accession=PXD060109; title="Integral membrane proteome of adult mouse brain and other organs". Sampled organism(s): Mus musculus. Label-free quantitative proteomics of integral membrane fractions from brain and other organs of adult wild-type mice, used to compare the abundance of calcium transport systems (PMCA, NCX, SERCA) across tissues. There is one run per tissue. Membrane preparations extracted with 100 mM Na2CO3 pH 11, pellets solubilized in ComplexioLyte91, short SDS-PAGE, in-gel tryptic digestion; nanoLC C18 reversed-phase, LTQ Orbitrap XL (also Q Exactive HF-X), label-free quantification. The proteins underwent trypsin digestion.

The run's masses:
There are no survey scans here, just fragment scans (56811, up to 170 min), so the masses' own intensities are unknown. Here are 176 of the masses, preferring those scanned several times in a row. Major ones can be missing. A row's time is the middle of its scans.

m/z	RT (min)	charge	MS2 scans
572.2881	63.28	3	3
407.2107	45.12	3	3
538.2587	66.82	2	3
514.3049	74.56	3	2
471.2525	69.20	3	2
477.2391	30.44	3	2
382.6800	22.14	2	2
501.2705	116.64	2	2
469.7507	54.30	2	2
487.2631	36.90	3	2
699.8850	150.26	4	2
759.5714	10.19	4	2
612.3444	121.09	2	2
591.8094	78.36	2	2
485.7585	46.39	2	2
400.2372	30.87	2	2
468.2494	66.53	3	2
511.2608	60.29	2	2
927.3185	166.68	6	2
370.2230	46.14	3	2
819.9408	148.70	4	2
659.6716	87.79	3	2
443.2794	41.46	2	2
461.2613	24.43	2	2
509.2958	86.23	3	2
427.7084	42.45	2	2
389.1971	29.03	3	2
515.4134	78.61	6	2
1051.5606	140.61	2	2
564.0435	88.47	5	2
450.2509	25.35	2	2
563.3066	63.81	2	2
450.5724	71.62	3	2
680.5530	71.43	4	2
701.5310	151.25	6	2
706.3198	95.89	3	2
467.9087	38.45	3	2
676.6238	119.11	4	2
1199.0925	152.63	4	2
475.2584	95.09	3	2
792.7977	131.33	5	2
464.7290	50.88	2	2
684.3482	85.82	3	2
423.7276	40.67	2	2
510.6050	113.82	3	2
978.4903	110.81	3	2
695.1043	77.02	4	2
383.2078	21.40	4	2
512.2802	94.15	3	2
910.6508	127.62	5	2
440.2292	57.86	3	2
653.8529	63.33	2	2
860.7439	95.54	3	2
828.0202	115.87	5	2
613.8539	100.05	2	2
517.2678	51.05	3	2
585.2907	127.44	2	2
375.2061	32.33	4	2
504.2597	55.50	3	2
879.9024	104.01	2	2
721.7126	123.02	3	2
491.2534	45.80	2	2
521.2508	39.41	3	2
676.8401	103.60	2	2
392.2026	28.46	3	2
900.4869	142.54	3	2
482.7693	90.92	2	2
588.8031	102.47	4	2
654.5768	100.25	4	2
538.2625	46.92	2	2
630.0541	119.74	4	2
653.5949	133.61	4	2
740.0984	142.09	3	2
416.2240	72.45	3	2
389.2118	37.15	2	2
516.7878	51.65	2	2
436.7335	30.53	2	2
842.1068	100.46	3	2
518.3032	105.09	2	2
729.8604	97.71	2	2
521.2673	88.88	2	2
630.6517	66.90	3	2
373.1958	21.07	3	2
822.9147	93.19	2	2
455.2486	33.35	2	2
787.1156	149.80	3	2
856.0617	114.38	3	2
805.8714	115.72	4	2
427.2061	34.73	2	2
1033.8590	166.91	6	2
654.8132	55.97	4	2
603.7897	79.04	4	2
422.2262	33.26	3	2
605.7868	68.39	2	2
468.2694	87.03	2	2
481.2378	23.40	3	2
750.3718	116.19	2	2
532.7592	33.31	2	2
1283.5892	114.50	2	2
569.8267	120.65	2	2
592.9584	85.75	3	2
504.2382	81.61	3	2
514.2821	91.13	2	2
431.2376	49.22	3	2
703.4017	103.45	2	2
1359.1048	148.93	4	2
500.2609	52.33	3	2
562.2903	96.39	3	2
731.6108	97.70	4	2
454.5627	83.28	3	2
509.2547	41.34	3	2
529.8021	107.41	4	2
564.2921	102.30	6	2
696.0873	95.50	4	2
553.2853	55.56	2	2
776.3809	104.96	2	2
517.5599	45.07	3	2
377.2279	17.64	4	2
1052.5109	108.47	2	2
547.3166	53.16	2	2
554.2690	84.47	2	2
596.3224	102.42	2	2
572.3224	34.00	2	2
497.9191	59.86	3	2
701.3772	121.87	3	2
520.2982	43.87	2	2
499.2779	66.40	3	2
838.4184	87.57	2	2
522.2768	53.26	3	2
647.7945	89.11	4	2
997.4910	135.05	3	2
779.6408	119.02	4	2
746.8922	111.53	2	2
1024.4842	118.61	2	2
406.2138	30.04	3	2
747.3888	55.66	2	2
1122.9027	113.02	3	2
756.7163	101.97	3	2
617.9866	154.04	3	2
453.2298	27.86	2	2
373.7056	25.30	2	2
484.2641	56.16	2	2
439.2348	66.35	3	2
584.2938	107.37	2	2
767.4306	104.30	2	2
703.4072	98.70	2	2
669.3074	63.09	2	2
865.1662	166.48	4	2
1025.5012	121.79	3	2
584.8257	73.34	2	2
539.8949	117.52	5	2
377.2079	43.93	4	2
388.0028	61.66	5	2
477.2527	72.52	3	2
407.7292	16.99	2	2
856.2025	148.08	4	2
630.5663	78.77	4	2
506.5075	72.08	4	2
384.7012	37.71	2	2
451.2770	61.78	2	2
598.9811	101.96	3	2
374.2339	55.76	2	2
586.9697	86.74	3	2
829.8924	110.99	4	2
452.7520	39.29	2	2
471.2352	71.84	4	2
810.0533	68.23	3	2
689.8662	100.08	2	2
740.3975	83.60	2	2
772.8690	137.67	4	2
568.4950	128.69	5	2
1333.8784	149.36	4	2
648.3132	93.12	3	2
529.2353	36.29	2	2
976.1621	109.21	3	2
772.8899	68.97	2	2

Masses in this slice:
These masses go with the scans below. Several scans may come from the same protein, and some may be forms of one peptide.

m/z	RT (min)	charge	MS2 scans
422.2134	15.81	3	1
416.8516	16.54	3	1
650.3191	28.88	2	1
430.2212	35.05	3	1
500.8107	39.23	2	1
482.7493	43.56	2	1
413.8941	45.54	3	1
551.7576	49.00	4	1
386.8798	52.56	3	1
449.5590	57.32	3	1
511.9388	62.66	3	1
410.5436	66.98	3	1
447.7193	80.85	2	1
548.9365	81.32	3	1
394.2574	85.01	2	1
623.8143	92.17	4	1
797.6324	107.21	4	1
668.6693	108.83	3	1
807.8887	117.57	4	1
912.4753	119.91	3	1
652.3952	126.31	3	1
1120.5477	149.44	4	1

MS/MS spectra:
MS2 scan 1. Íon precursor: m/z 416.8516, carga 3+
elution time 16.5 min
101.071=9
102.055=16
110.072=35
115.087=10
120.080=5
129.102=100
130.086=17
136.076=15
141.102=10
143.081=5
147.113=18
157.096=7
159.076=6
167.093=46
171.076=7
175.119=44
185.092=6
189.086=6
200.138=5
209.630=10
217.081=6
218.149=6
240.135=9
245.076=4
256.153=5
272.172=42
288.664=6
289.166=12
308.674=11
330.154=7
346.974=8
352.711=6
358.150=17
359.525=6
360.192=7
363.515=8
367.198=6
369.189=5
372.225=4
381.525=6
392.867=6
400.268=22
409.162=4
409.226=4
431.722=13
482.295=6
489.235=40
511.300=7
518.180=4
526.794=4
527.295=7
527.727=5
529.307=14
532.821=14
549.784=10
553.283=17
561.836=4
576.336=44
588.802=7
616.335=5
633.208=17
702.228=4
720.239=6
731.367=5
Peak labels: [(175.119, "y1+"), (272.172, "y2+"), (400.268, "y3+"), (529.307, "y4+"), (616.335, "y5+"), (308.674, "y5++"), (731.367, "y6+"), (527.727, "y8++"), (358.150, "b2+"), (518.180, "b3+"), (633.208, "b4+"), (720.239, "b5+"), (511.300, "y4-H2O+"), (256.153, "y4-H2O++"), (702.228, "b5-H2O+"), (167.093, "a1+"), (330.154, "a2+"), (102.055, "immonium E"), (110.072, "immonium H"), (136.076, "immonium Y")]
Matches:
- (cam)-HYC(cam)DSEKPR | low, 55%
- H(cam)YC(cam)DSEKPR | very low, 30%
Same sequence; the site is what is uncertain.

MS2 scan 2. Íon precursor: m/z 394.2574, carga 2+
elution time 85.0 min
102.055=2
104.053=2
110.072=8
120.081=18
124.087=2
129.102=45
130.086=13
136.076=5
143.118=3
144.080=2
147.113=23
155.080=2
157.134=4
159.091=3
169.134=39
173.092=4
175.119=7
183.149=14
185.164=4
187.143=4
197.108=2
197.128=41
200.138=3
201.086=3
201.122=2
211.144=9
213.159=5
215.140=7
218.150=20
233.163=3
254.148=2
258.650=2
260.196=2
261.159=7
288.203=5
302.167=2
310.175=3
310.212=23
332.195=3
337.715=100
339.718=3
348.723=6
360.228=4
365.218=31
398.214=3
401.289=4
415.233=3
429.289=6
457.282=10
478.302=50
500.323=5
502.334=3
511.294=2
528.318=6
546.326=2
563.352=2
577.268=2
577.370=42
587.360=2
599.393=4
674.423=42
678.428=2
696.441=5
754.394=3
Peak labels: [(147.113, "y1+"), (218.150, "y2+"), (365.218, "y3+"), (478.302, "y4+"), (577.370, "y5+"), (674.423, "y6+"), (337.715, "y6++"), (211.144, "b2+"), (310.212, "b3+"), (129.102, "y1-H2O+"), (130.086, "y1-NH3+"), (200.138, "y2-H2O+"), (201.122, "y2-NH3+"), (183.149, "a2+"), (169.134, "int PV-CO"), (185.164, "int VI-CO"), (197.128, "int PV"), (213.159, "int VI"), (233.163, "int IF-CO"), (261.159, "int IF"), (332.195, "int IFA"), (360.228, "int VIF"), (457.282, "int PVIF"), (528.318, "int PVIFA"), (120.081, "immonium F")]
Matches:
- LPVIFAK | very high, 99%

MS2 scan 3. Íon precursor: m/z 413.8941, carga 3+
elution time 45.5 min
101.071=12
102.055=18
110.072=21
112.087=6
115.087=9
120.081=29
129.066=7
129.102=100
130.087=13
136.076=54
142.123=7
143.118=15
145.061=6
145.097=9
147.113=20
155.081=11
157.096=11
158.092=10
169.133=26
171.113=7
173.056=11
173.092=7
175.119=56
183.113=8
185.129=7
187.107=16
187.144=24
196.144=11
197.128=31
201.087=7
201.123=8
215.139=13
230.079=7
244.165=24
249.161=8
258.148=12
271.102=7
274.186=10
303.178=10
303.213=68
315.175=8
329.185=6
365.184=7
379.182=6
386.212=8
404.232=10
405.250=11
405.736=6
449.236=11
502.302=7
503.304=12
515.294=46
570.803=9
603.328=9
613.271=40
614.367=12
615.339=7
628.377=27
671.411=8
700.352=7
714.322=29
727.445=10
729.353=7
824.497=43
Peak labels: [(175.119, "y1+"), (303.213, "y2+"), (515.294, "y4+"), (258.148, "y4++"), (628.377, "y5+"), (727.445, "y6+"), (824.497, "y7+"), (570.803, "y11++"), (157.096, "b2+"), (158.092, "y1-NH3+"), (129.102, "a2+"), (230.079, "int GDG"), (112.087, "immonium R-NH3")]
Matches:
- VGDGSPVLPDKR | very high, 99%

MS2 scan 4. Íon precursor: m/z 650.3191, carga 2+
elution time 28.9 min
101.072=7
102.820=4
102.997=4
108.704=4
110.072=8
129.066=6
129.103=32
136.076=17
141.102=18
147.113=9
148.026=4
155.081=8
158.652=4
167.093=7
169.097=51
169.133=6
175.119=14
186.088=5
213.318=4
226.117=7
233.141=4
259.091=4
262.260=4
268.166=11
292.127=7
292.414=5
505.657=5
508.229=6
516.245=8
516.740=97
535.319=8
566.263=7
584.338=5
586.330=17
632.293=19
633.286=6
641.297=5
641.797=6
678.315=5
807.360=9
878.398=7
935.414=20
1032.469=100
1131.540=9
Peak labels: [(175.119, "y1+"), (678.315, "y6+"), (807.360, "y7+"), (878.398, "y8+"), (935.414, "y9+"), (1032.469, "y10+"), (516.740, "y10++"), (1131.540, "y11+"), (169.097, "b2+"), (268.166, "b3+"), (508.229, "y10-NH3++"), (141.102, "a2+"), (129.066, "int GA"), (155.081, "int PG"), (226.117, "int PGA"), (101.072, "immonium Q")]
Matches:
- APVPGAQ(deam)NSSQSR | high, 90%

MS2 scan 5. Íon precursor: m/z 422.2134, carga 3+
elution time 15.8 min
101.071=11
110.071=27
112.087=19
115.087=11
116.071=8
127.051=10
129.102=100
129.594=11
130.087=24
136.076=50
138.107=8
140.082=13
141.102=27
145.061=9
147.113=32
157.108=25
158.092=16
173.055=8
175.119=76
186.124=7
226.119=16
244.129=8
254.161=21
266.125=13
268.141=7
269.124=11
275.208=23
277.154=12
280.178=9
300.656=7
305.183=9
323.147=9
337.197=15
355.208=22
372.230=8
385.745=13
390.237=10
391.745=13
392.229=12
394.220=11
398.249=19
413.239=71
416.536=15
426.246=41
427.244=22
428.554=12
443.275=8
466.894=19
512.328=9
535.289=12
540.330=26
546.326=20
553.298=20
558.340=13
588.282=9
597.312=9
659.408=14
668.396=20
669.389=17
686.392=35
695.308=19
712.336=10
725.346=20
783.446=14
Peak labels: [(147.113, "y1+"), (275.208, "y2+"), (138.107, "y2++"), (390.237, "y3+"), (553.298, "y4+"), (277.154, "y4++"), (725.346, "y6+"), (254.161, "b2+"), (355.208, "b3+"), (426.246, "b4+"), (597.312, "b6+"), (712.336, "b7+"), (129.102, "y1-H2O+"), (130.087, "y1-NH3+"), (129.594, "y2-NH3++"), (535.289, "y4-H2O+"), (337.197, "b3-H2O+"), (695.308, "b7-NH3+"), (398.249, "a4+"), (416.536, "prec-NH3+++"), (112.087, "immonium R-NH3"), (136.076, "immonium Y")]
Matches:
- RPTANGDYDKK | very high, 99%

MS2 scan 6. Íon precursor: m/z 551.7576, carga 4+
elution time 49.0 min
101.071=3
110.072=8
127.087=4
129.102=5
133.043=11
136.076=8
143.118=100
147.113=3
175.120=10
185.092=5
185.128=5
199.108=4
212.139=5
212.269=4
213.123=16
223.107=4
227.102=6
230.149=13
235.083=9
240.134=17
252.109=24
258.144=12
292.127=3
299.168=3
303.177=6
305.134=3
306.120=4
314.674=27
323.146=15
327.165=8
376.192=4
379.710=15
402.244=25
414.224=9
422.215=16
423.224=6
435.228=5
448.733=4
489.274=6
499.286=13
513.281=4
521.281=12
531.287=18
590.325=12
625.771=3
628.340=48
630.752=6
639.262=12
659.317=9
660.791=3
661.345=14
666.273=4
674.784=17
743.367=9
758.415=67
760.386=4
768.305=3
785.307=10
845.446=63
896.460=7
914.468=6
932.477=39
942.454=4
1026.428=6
Peak labels: [(175.120, "y1+"), (303.177, "y2+"), (402.244, "y3+"), (531.287, "y4+"), (628.340, "y5+"), (314.674, "y5++"), (743.367, "y6+"), (252.109, "b2+"), (323.146, "b3+"), (422.215, "b4+"), (521.281, "b5+"), (1026.428, "b9+"), (639.262, "b11++"), (674.784, "b12++"), (513.281, "y4-H2O+"), (235.083, "b2-NH3+"), (305.134, "b3-H2O+"), (306.120, "b3-NH3+"), (630.752, "b11-NH3++"), (666.273, "b12-NH3++"), (299.168, "int NAI"), (101.071, "immonium Q"), (110.072, "immonium H"), (133.043, "immonium C(cam)")]
Matches:
- NHAVVC(cam)QGC(cam)HNAIDPEVQR | very high, 99%

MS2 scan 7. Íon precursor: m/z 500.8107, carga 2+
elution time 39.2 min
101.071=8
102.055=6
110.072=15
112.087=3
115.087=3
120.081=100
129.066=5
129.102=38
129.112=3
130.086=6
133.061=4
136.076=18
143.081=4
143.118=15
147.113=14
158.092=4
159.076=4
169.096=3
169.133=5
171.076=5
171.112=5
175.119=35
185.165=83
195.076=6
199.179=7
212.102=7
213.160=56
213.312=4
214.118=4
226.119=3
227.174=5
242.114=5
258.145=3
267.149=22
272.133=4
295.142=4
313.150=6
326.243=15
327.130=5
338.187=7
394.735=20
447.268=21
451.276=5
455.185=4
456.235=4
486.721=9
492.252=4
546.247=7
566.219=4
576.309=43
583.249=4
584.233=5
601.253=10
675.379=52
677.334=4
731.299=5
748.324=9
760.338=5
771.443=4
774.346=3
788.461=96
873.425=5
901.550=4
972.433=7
Peak labels: [(175.119, "y1+"), (447.268, "y4+"), (576.309, "y5+"), (675.379, "y6+"), (788.461, "y7+"), (394.735, "y7++"), (901.550, "y8+"), (451.276, "y8++"), (213.160, "b2+"), (326.243, "b3+"), (158.092, "y1-NH3+"), (185.165, "a2+"), (199.179, "int IL-CO"), (227.174, "int IL"), (102.055, "immonium E"), (112.087, "immonium R-NH3"), (129.112, "immonium R")]
Matches:
- VILVEGSKR | very high, 99%

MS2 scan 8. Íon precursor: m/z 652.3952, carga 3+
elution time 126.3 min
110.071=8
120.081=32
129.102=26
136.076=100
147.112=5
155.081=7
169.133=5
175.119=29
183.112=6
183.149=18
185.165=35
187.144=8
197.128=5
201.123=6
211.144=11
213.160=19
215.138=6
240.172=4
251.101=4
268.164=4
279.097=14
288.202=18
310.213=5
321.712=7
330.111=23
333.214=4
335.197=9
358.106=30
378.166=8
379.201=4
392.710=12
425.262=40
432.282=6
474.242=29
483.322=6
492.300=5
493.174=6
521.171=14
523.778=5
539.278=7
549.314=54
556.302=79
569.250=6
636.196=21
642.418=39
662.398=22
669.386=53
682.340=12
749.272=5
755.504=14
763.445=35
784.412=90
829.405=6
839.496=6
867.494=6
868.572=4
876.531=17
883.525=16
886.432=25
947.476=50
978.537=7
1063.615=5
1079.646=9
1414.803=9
Peak labels: [(175.119, "y1+"), (549.314, "y5+"), (662.398, "y6+"), (763.445, "y7+"), (876.531, "y8+"), (1414.803, "y14+"), (213.160, "b2+"), (883.525, "b9+"), (1079.646, "b11+"), (185.165, "a2+"), (310.213, "int PVL"), (120.081, "immonium F")]
Matches:
- LVSLKPTSGPVLTIGLFGR | very high, 99%

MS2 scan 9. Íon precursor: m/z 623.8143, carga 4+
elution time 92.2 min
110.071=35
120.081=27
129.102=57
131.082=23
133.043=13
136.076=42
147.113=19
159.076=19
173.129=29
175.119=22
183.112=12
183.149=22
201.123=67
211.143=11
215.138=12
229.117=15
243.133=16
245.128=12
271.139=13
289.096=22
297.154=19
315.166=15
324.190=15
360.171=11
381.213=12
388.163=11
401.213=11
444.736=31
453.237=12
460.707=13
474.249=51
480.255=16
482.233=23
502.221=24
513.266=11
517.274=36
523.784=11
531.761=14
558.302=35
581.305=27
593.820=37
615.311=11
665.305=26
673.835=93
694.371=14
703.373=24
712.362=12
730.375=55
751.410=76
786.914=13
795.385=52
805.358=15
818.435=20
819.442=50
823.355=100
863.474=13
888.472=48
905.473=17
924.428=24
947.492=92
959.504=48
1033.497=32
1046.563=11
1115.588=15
Peak labels: [(175.119, "y1+"), (482.233, "y4+"), (581.305, "y5+"), (751.410, "y7+"), (888.472, "y8+"), (444.736, "y8++"), (959.504, "y9+"), (480.255, "y9++"), (1115.588, "y11+"), (558.302, "y11++"), (593.820, "y12++"), (673.835, "y13++"), (730.375, "y14++"), (786.914, "y15++"), (159.076, "b2+"), (823.355, "b9+"), (460.707, "b10++"), (1033.497, "b11+"), (245.128, "b5-H2O++"), (805.358, "b9-H2O+"), (131.082, "a2+"), (183.149, "int PL-CO"), (211.143, "int PL"), (289.096, "int C(cam)AG"), (388.163, "int C(cam)AGV"), (110.071, "immonium H"), (133.043, "immonium C(cam)"), (136.076, "immonium Y")]
Matches:
- SAYKGDSGGPLLC(cam)AGVAHGIVSYGR | very high, 99%

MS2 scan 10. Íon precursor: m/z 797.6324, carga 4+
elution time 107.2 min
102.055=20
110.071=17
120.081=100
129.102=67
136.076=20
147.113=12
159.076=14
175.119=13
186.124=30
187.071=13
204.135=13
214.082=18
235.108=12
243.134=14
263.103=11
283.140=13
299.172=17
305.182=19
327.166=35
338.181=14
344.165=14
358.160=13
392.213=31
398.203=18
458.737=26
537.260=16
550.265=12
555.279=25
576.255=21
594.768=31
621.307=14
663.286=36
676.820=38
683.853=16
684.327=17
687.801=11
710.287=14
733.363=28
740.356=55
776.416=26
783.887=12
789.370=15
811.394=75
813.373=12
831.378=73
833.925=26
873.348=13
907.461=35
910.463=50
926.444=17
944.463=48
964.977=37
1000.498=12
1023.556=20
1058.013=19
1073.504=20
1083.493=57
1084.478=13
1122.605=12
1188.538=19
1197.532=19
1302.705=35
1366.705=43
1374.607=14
Peak labels: [(147.113, "y1+"), (204.135, "y2+"), (305.182, "y3+"), (392.213, "y4+"), (555.279, "y5+"), (740.356, "y7+"), (811.394, "y8+"), (910.463, "y9+"), (1023.556, "y10+"), (1122.605, "y11+"), (1366.705, "y13+"), (683.853, "y13++"), (776.416, "y15++"), (833.925, "y16++"), (907.461, "y17++"), (964.977, "y18++"), (1000.498, "y19++"), (1058.013, "y20++"), (576.255, "b5+"), (663.286, "b6+"), (831.378, "b8+"), (944.463, "b9+"), (1073.504, "b10+"), (537.260, "b10++"), (1188.538, "b11+"), (594.768, "b11++"), (1374.607, "b13+"), (687.801, "b13++"), (129.102, "y1-H2O+"), (186.124, "y2-H2O+"), (1302.705, "y13-CH4SO+"), (813.373, "b8-H2O+"), (926.444, "b9-H2O+"), (159.076, "int TG"), (187.071, "int DA"), (235.108, "int SF"), (243.134, "int LE"), (263.103, "int DF"), (344.165, "int PM(ox)V"), (358.160, "int LED"), (398.203, "int DGKP"), (102.055, "immonium E"), (110.071, "immonium H"), (120.081, "immonium F"), (136.076, "immonium Y")]
Matches:
- FGSFHSPALEDADFDGKPM(ox)VLVAGQYSTGK | very high, 99%

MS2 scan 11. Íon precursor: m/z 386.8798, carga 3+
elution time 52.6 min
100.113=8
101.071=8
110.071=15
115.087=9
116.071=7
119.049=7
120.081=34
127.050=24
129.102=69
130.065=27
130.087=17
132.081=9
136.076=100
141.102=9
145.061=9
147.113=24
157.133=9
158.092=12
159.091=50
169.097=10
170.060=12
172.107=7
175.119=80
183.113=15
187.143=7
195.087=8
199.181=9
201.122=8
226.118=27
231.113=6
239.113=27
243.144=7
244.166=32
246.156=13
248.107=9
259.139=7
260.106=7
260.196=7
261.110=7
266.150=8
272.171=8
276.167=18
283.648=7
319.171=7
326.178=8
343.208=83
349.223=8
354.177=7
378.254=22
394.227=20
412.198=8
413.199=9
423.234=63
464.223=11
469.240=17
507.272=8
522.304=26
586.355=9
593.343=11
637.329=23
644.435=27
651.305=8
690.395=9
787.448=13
Peak labels: [(175.119, "y1+"), (276.167, "y2+"), (423.234, "y3+"), (522.304, "y4+"), (593.343, "y5+"), (690.395, "y6+"), (787.448, "y7+"), (394.227, "y7++"), (469.240, "b5+"), (283.648, "b6++"), (637.329, "b7+"), (319.171, "b7++"), (158.092, "y1-NH3+"), (259.139, "y2-NH3+"), (354.177, "b4-H2O+"), (226.118, "b5-H2O++"), (145.061, "a2+"), (266.150, "int PPA"), (120.081, "immonium F")]
Matches:
- GDAKPPAVFTR | very high, 99%

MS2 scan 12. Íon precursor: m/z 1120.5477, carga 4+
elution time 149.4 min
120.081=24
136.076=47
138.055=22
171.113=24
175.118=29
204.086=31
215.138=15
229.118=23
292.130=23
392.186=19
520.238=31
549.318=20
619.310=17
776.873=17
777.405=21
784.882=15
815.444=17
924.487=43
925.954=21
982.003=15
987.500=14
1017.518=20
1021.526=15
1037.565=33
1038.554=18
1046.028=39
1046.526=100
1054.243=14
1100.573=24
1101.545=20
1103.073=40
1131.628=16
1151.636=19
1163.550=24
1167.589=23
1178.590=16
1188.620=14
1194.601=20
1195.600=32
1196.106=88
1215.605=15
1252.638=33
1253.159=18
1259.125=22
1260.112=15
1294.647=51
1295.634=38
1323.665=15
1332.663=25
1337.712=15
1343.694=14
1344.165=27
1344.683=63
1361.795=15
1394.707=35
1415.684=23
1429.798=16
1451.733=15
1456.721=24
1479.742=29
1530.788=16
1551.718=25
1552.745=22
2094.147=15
Peak labels: [(175.118, "y1+"), (815.444, "y7+"), (1100.573, "y10+"), (982.003, "y18++"), (1017.518, "y19++"), (1046.028, "y20++"), (1195.600, "y23++"), (229.118, "b2+"), (392.186, "b3+"), (520.238, "b4+"), (619.310, "b5+"), (1163.550, "b10+"), (1323.665, "y25-NH3++"), (1551.718, "b13-NH3+"), (120.081, "immonium F"), (136.076, "immonium Y"), (1196.106, "y23++ iso1")]
Matches:
- DLYQVSNTELYEIFTC(cam)LGELGAIAQVHAENGDIIAQEQAR | high, 90%

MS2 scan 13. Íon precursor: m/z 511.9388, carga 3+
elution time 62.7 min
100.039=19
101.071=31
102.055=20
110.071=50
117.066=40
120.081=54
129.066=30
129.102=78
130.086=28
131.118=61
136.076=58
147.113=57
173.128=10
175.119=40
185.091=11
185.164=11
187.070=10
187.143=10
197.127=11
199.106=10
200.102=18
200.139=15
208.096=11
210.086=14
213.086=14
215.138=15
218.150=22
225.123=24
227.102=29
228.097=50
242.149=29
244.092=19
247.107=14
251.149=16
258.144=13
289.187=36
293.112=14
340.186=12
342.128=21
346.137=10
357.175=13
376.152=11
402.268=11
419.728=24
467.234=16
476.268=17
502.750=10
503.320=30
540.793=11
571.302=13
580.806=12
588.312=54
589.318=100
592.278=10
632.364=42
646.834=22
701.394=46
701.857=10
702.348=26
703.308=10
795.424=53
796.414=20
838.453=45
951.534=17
Peak labels: [(147.113, "y1+"), (588.312, "y5+"), (701.394, "y6+"), (838.453, "y7+"), (419.728, "y7++"), (951.534, "y8+"), (476.268, "y8++"), (540.793, "y9++"), (589.318, "y10++"), (646.834, "y11++"), (242.149, "b2+"), (357.175, "b3+"), (129.102, "y1-H2O+"), (130.086, "y1-NH3+"), (258.144, "y2-NH3+"), (580.806, "y10-NH3++"), (701.857, "y12-H2O++"), (702.348, "y12-NH3++"), (225.123, "b2-NH3+"), (340.186, "int PEL"), (342.128, "int DPE"), (101.071, "immonium Q"), (102.055, "immonium E"), (110.071, "immonium H")]
Matches:
- LQDPELHLGQQQK | very high, 99%

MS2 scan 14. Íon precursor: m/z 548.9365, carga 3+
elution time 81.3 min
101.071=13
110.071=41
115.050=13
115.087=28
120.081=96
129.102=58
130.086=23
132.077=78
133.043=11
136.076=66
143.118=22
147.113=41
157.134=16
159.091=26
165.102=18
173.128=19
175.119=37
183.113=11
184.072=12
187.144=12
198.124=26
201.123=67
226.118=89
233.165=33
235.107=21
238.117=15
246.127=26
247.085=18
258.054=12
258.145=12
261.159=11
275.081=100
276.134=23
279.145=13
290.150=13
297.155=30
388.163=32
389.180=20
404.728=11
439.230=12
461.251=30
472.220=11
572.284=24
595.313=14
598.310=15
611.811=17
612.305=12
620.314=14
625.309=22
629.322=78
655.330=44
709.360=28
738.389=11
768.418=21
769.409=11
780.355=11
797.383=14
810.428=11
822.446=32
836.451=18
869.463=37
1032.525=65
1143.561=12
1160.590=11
Peak labels: [(147.113, "y1+"), (461.251, "y3+"), (598.310, "y4+"), (655.330, "y5+"), (768.418, "y6+"), (869.463, "y7+"), (1032.525, "y8+"), (1160.590, "y9+"), (629.322, "y10++"), (275.081, "b2+"), (388.163, "b3+"), (129.102, "y1-H2O+"), (130.086, "y1-NH3+"), (258.145, "y2-NH3+"), (1143.561, "y9-NH3+"), (572.284, "y9-NH3++"), (620.314, "y10-H2O++"), (258.054, "b2-NH3+"), (247.085, "a2+"), (198.124, "int PQ-CO"), (226.118, "int PQ"), (389.180, "int PQY"), (101.071, "immonium Q"), (110.071, "immonium H"), (133.043, "immonium C(cam)"), (136.076, "immonium Y"), (159.091, "immonium W")]
Matches:
- NC(cam)IPQYTIGHWQK | very high, 99%

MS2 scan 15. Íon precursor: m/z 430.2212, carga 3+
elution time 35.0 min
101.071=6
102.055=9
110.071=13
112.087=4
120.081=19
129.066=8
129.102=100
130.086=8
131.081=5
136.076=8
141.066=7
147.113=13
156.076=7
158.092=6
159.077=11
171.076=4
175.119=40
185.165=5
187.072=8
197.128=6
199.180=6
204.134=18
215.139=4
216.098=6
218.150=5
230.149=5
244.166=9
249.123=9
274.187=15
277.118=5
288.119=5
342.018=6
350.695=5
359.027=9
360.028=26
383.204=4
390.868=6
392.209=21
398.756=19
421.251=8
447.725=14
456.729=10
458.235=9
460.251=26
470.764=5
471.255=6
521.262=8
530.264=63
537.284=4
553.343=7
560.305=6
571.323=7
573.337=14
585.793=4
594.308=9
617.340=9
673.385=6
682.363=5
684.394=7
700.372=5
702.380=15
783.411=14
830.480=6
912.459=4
Peak labels: [(175.119, "y1+"), (274.187, "y2+"), (460.251, "y4+"), (573.337, "y5+"), (702.380, "y6+"), (830.480, "y7+"), (537.284, "y9++"), (594.308, "y10++"), (216.098, "b2+"), (158.092, "y1-NH3+"), (470.764, "y8-H2O++"), (471.255, "y8-NH3++"), (585.793, "y10-NH3++"), (101.071, "immonium Q"), (102.055, "immonium E"), (112.087, "immonium R-NH3")]
Matches:
- TNDQKELGEVR | very high, 99%

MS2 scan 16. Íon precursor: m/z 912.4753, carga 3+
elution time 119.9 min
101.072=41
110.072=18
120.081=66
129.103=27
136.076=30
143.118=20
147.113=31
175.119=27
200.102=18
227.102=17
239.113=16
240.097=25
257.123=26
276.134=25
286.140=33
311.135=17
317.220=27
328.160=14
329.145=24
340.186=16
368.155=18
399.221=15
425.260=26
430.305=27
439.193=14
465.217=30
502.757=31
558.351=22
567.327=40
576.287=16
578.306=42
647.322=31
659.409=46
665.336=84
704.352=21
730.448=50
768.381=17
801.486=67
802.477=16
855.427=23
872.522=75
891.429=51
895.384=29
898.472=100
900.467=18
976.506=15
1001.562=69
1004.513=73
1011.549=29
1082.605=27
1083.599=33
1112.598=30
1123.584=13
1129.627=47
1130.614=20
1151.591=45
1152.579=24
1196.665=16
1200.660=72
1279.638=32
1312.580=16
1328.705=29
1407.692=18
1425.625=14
Peak labels: [(147.113, "y1+"), (317.220, "y3+"), (430.305, "y4+"), (558.351, "y5+"), (659.409, "y6+"), (730.448, "y7+"), (801.486, "y8+"), (872.522, "y9+"), (1001.562, "y10+"), (1129.627, "y11+"), (1200.660, "y12+"), (1328.705, "y13+"), (200.102, "b3+"), (465.217, "b5+"), (578.306, "b6+"), (665.336, "b7+"), (891.429, "b9+"), (1004.513, "b10+"), (502.757, "b10++"), (1151.591, "b11+"), (576.287, "b11++"), (1279.638, "b12+"), (1407.692, "b13+"), (704.352, "b13++"), (768.381, "b14++"), (129.103, "y1-H2O+"), (1112.598, "y11-NH3+"), (647.322, "b7-H2O+"), (1123.584, "a11+"), (227.102, "int PE"), (257.123, "int QQ"), (276.134, "int FQ"), (311.135, "int AQE-H2O"), (328.160, "int QQA"), (329.145, "int AQE"), (340.186, "int PEL"), (101.072, "immonium Q"), (110.072, "immonium H"), (120.081, "immonium F")]
Matches:
- AAGHQLSPELFQQQAQEAAATQLGLK | very high, 99%

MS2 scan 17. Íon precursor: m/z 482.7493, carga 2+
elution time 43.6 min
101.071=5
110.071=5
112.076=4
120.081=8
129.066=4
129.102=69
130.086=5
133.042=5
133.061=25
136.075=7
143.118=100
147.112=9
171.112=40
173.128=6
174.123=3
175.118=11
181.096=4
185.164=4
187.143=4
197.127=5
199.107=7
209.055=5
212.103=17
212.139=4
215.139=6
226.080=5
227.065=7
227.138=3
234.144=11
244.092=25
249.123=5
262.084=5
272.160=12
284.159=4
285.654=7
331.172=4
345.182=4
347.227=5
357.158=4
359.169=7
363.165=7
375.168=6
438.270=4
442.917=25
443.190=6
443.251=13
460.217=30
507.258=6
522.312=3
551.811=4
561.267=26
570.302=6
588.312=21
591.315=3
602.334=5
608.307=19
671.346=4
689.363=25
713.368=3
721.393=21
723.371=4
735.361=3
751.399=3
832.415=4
Peak labels: no ion series assigned
Matches: unknown

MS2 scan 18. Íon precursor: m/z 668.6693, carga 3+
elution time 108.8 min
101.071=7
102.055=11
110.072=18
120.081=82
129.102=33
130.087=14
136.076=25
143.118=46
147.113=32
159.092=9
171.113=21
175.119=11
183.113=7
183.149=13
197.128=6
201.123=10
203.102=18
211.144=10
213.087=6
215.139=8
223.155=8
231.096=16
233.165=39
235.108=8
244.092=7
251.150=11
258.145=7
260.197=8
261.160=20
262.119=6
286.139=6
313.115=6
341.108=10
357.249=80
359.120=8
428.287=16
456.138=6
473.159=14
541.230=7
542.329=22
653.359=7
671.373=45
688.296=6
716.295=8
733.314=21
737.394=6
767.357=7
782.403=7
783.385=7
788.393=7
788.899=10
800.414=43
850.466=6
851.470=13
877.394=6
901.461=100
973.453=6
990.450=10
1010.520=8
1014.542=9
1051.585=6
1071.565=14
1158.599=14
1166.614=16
Peak labels: [(147.113, "y1+"), (260.197, "y2+"), (357.249, "y3+"), (428.287, "y4+"), (542.329, "y5+"), (671.373, "y6+"), (800.414, "y7+"), (901.461, "y8+"), (1014.542, "y9+"), (1071.565, "y10+"), (1158.599, "y11+"), (261.160, "b2+"), (733.314, "b7+"), (990.450, "b10+"), (129.102, "y1-H2O+"), (130.087, "y1-NH3+"), (653.359, "y6-H2O+"), (782.403, "y7-H2O+"), (783.385, "y7-NH3+"), (716.295, "b7-NH3+"), (233.165, "a2+"), (143.118, "int GI-CO"), (171.113, "int GI"), (183.113, "int LS-H2O"), (183.149, "int PL-CO"), (197.128, "int IT-H2O"), (201.123, "int LS"), (203.102, "int TE-CO"), (211.144, "int PL"), (213.087, "int TE-H2O"), (215.139, "int IT"), (231.096, "int TE"), (244.092, "int EN"), (258.145, "int LSG"), (262.119, "int FN"), (359.120, "int S(fo)GAD"), (102.055, "immonium E"), (120.081, "immonium F")]
Matches:
- IFNS(fo)GADLSGITEENAPLK | moderate, 75%
- (fo)-IFNSGADLSGITEENAPLK | very low, 5%
Same sequence; the site is what is uncertain.

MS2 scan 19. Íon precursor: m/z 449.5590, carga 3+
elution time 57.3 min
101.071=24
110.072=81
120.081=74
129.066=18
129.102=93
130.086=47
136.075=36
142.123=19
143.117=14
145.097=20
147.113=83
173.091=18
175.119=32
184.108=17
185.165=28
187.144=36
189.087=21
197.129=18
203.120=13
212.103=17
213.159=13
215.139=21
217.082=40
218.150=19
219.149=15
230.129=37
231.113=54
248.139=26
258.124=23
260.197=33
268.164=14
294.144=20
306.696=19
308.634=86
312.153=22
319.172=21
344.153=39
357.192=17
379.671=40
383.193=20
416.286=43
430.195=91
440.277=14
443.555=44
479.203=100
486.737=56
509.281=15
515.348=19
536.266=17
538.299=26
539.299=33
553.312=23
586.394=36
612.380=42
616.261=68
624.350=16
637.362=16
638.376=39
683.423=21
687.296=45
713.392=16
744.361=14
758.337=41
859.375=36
Peak labels: [(175.119, "y1+"), (319.172, "y3+"), (479.203, "y4+"), (616.261, "y5+"), (308.634, "y5++"), (687.296, "y6+"), (344.153, "y6++"), (758.337, "y7+"), (379.671, "y7++"), (859.375, "y8+"), (430.195, "y8++"), (486.737, "y9++"), (536.266, "y10++"), (258.124, "b2-H2O+"), (357.192, "b3-H2O+"), (713.392, "b7-H2O+"), (101.071, "a1+"), (248.139, "a2+"), (443.555, "prec-H2O+++"), (145.097, "int TA-CO"), (173.091, "int TA"), (185.165, "int VL-CO"), (187.144, "int LT-CO"), (197.129, "int LT-H2O"), (213.159, "int VL"), (215.139, "int LT"), (110.072, "immonium H"), (120.081, "immonium F")]
Matches:
- QFVLTAAHC(cam)SGR | very high, 99%

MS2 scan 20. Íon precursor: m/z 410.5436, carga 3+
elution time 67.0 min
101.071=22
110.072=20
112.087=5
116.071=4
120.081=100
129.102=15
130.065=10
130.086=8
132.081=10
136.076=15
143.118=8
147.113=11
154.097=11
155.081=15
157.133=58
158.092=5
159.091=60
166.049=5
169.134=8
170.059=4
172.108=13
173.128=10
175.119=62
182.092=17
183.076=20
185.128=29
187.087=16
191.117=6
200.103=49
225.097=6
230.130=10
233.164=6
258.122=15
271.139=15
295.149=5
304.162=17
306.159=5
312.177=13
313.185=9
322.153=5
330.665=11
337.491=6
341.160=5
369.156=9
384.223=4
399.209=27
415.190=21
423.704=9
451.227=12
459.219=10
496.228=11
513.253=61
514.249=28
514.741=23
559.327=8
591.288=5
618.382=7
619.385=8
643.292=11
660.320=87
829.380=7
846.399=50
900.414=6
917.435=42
Peak labels: [(175.119, "y1+"), (312.177, "y2+"), (399.209, "y3+"), (513.253, "y4+"), (660.320, "y5+"), (330.665, "y5++"), (846.399, "y6+"), (423.704, "y6++"), (917.435, "y7+"), (459.219, "y7++"), (185.128, "b2+"), (313.185, "b3+"), (384.223, "b4+"), (158.092, "y1-NH3+"), (295.149, "y2-NH3+"), (496.228, "y4-NH3+"), (643.292, "y5-NH3+"), (322.153, "y5-NH3++"), (829.380, "y6-NH3+"), (415.190, "y6-NH3++"), (900.414, "y7-NH3+"), (514.249, "y8-H2O++"), (514.741, "y8-NH3++"), (157.133, "a2+"), (172.108, "int AQ-CO"), (200.103, "int AQ"), (225.097, "int SH"), (230.130, "int AW-CO"), (258.122, "int AW"), (271.139, "int AQA"), (101.071, "immonium Q"), (110.072, "immonium H"), (112.087, "immonium R-NH3"), (120.081, "immonium F"), (159.091, "immonium W")]
Matches:
- LAQAWFNSHR | very high, 99%

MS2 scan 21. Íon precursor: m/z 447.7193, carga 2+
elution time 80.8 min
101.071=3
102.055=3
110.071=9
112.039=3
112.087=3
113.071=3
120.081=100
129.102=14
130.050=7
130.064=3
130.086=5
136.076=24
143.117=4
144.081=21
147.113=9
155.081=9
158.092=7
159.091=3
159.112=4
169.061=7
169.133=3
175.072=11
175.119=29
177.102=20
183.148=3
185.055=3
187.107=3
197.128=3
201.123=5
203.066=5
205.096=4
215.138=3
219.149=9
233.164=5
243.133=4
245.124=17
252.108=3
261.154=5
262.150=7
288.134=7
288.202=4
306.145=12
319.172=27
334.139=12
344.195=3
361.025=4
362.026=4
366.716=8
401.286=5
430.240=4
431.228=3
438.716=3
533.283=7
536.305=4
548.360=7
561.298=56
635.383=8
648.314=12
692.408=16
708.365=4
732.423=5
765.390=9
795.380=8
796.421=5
Peak labels: [(175.119, "y1+"), (262.150, "y2+"), (319.172, "y3+"), (561.298, "y5+"), (708.365, "y6+"), (765.390, "y7+"), (130.050, "b1+"), (334.139, "b3+"), (158.092, "y1-NH3+"), (245.124, "y2-NH3+"), (169.061, "b2-H2O+"), (102.055, "a1+"), (306.145, "a3+"), (438.716, "prec-H2O++"), (177.102, "int GF-CO"), (205.096, "int GF"), (215.138, "int LE-CO"), (243.133, "int LE"), (112.087, "immonium R-NH3"), (120.081, "immonium F")]
Matches:
- (ac)-SGFLEGSR | very high, 99%

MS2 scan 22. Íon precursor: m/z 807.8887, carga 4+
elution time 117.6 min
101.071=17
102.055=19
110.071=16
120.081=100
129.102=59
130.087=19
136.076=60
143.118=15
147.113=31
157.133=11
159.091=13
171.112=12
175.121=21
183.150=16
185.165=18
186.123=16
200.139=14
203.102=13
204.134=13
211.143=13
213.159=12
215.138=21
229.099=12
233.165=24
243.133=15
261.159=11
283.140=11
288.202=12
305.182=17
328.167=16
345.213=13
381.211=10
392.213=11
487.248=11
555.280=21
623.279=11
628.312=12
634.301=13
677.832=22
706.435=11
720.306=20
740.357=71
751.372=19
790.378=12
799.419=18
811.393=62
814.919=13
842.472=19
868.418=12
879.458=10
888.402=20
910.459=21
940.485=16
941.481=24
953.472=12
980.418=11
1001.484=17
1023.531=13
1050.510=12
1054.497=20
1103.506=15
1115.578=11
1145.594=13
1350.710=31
Peak labels: [(147.113, "y1+"), (204.134, "y2+"), (305.182, "y3+"), (392.213, "y4+"), (555.280, "y5+"), (740.357, "y7+"), (811.393, "y8+"), (910.459, "y9+"), (1350.710, "y13+"), (720.306, "b6+"), (888.402, "b8+"), (1001.484, "b9+"), (623.279, "b11++"), (1103.506, "b20++"), (129.102, "y1-H2O+"), (130.087, "y1-NH3+"), (186.123, "y2-H2O+"), (143.118, "int VA-CO"), (171.112, "int VA"), (185.165, "int VL-CO"), (213.159, "int VL"), (215.138, "int LE-CO"), (229.099, "int PM"), (243.133, "int LE"), (328.167, "int PMV"), (101.071, "immonium Q"), (102.055, "immonium E"), (110.071, "immonium H"), (120.081, "immonium F"), (136.076, "immonium Y")]
Matches:
- (cam)-FGSFHSPALEDADFDGKPMVLVAGQYSTGK | very low, 20%
- FGSFH(cam)SPALEDADFDGKPMVLVAGQYSTGK | very low, 15%
Same sequence; the site is what is uncertain.

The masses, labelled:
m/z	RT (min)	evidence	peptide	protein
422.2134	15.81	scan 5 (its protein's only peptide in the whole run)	RPTANGDYDKK	Cldn5 (rests on one peptide)
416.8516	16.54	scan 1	(cam)-HYC(cam)DSEKPR (site uncertain)	Tes
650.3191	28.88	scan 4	APVPGAQ(deam)NSSQSR	Stoml2
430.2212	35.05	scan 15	TNDQKELGEVR	Mgat1
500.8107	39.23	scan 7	VILVEGSKR	Ppox
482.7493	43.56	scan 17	unlabelled	-
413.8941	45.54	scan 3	VGDGSPVLPDKR	Arl6ip6
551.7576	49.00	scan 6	NHAVVC(cam)QGC(cam)HNAIDPEVQR	Tes
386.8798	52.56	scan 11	GDAKPPAVFTR	Mcpt4
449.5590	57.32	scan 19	QFVLTAAHC(cam)SGR	a variant or close relative of Mcpt4
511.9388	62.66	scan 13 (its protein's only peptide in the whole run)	LQDPELHLGQQQK	Ivl (rests on one peptide)
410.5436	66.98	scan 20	LAQAWFNSHR	Ccdc47
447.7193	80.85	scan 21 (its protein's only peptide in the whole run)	(ac)-SGFLEGSR	Tmem50a (rests on one peptide)
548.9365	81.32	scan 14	NC(cam)IPQYTIGHWQK	Ppox
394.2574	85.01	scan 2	LPVIFAK	Ehd2
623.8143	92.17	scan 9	SAYKGDSGGPLLC(cam)AGVAHGIVSYGR	Mcpt4
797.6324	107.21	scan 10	FGSFHSPALEDADFDGKPM(ox)VLVAGQYSTGK	Ehd2
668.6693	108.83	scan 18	IFNS(fo)GADLSGITEENAPLK (site uncertain)	Serpina1e
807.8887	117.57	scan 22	(cam)-FGSFHSPALEDADFDGKPMVLVAGQYSTGK (only a guess)	Ehd2, if the peptide is right
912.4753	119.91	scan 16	AAGHQLSPELFQQQAQEAAATQLGLK	Ppox
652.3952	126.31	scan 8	LVSLKPTSGPVLTIGLFGR	Vnn1
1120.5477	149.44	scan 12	DLYQVSNTELYEIFTC(cam)LGELGAIAQVHAENGDIIAQEQAR	Dpysl3

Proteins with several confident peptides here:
- Scans 1 and 6: 2 peptides of Testin (Tes, P47226). These scans cover residues 294-302 and 358-376 of its 423 residues.
- Scans 2 and 10: 2 peptides of EH domain-containing protein 2 (Ehd2, Q8BH64). These scans cover residues 42-71 and 335-341 of its 543 residues. Scan 22 may belong here too.
- Scans 7, 14 and 16: 3 peptides of Protoporphyrinogen oxidase (Ppox, P51175). These scans cover residues 30-38, 379-404 and 417-429 of its 477 residues.
- Scans 9, 11 and 19: 3 peptides of Mast cell protease 4 (Mcpt4, P21812) or of its close relatives.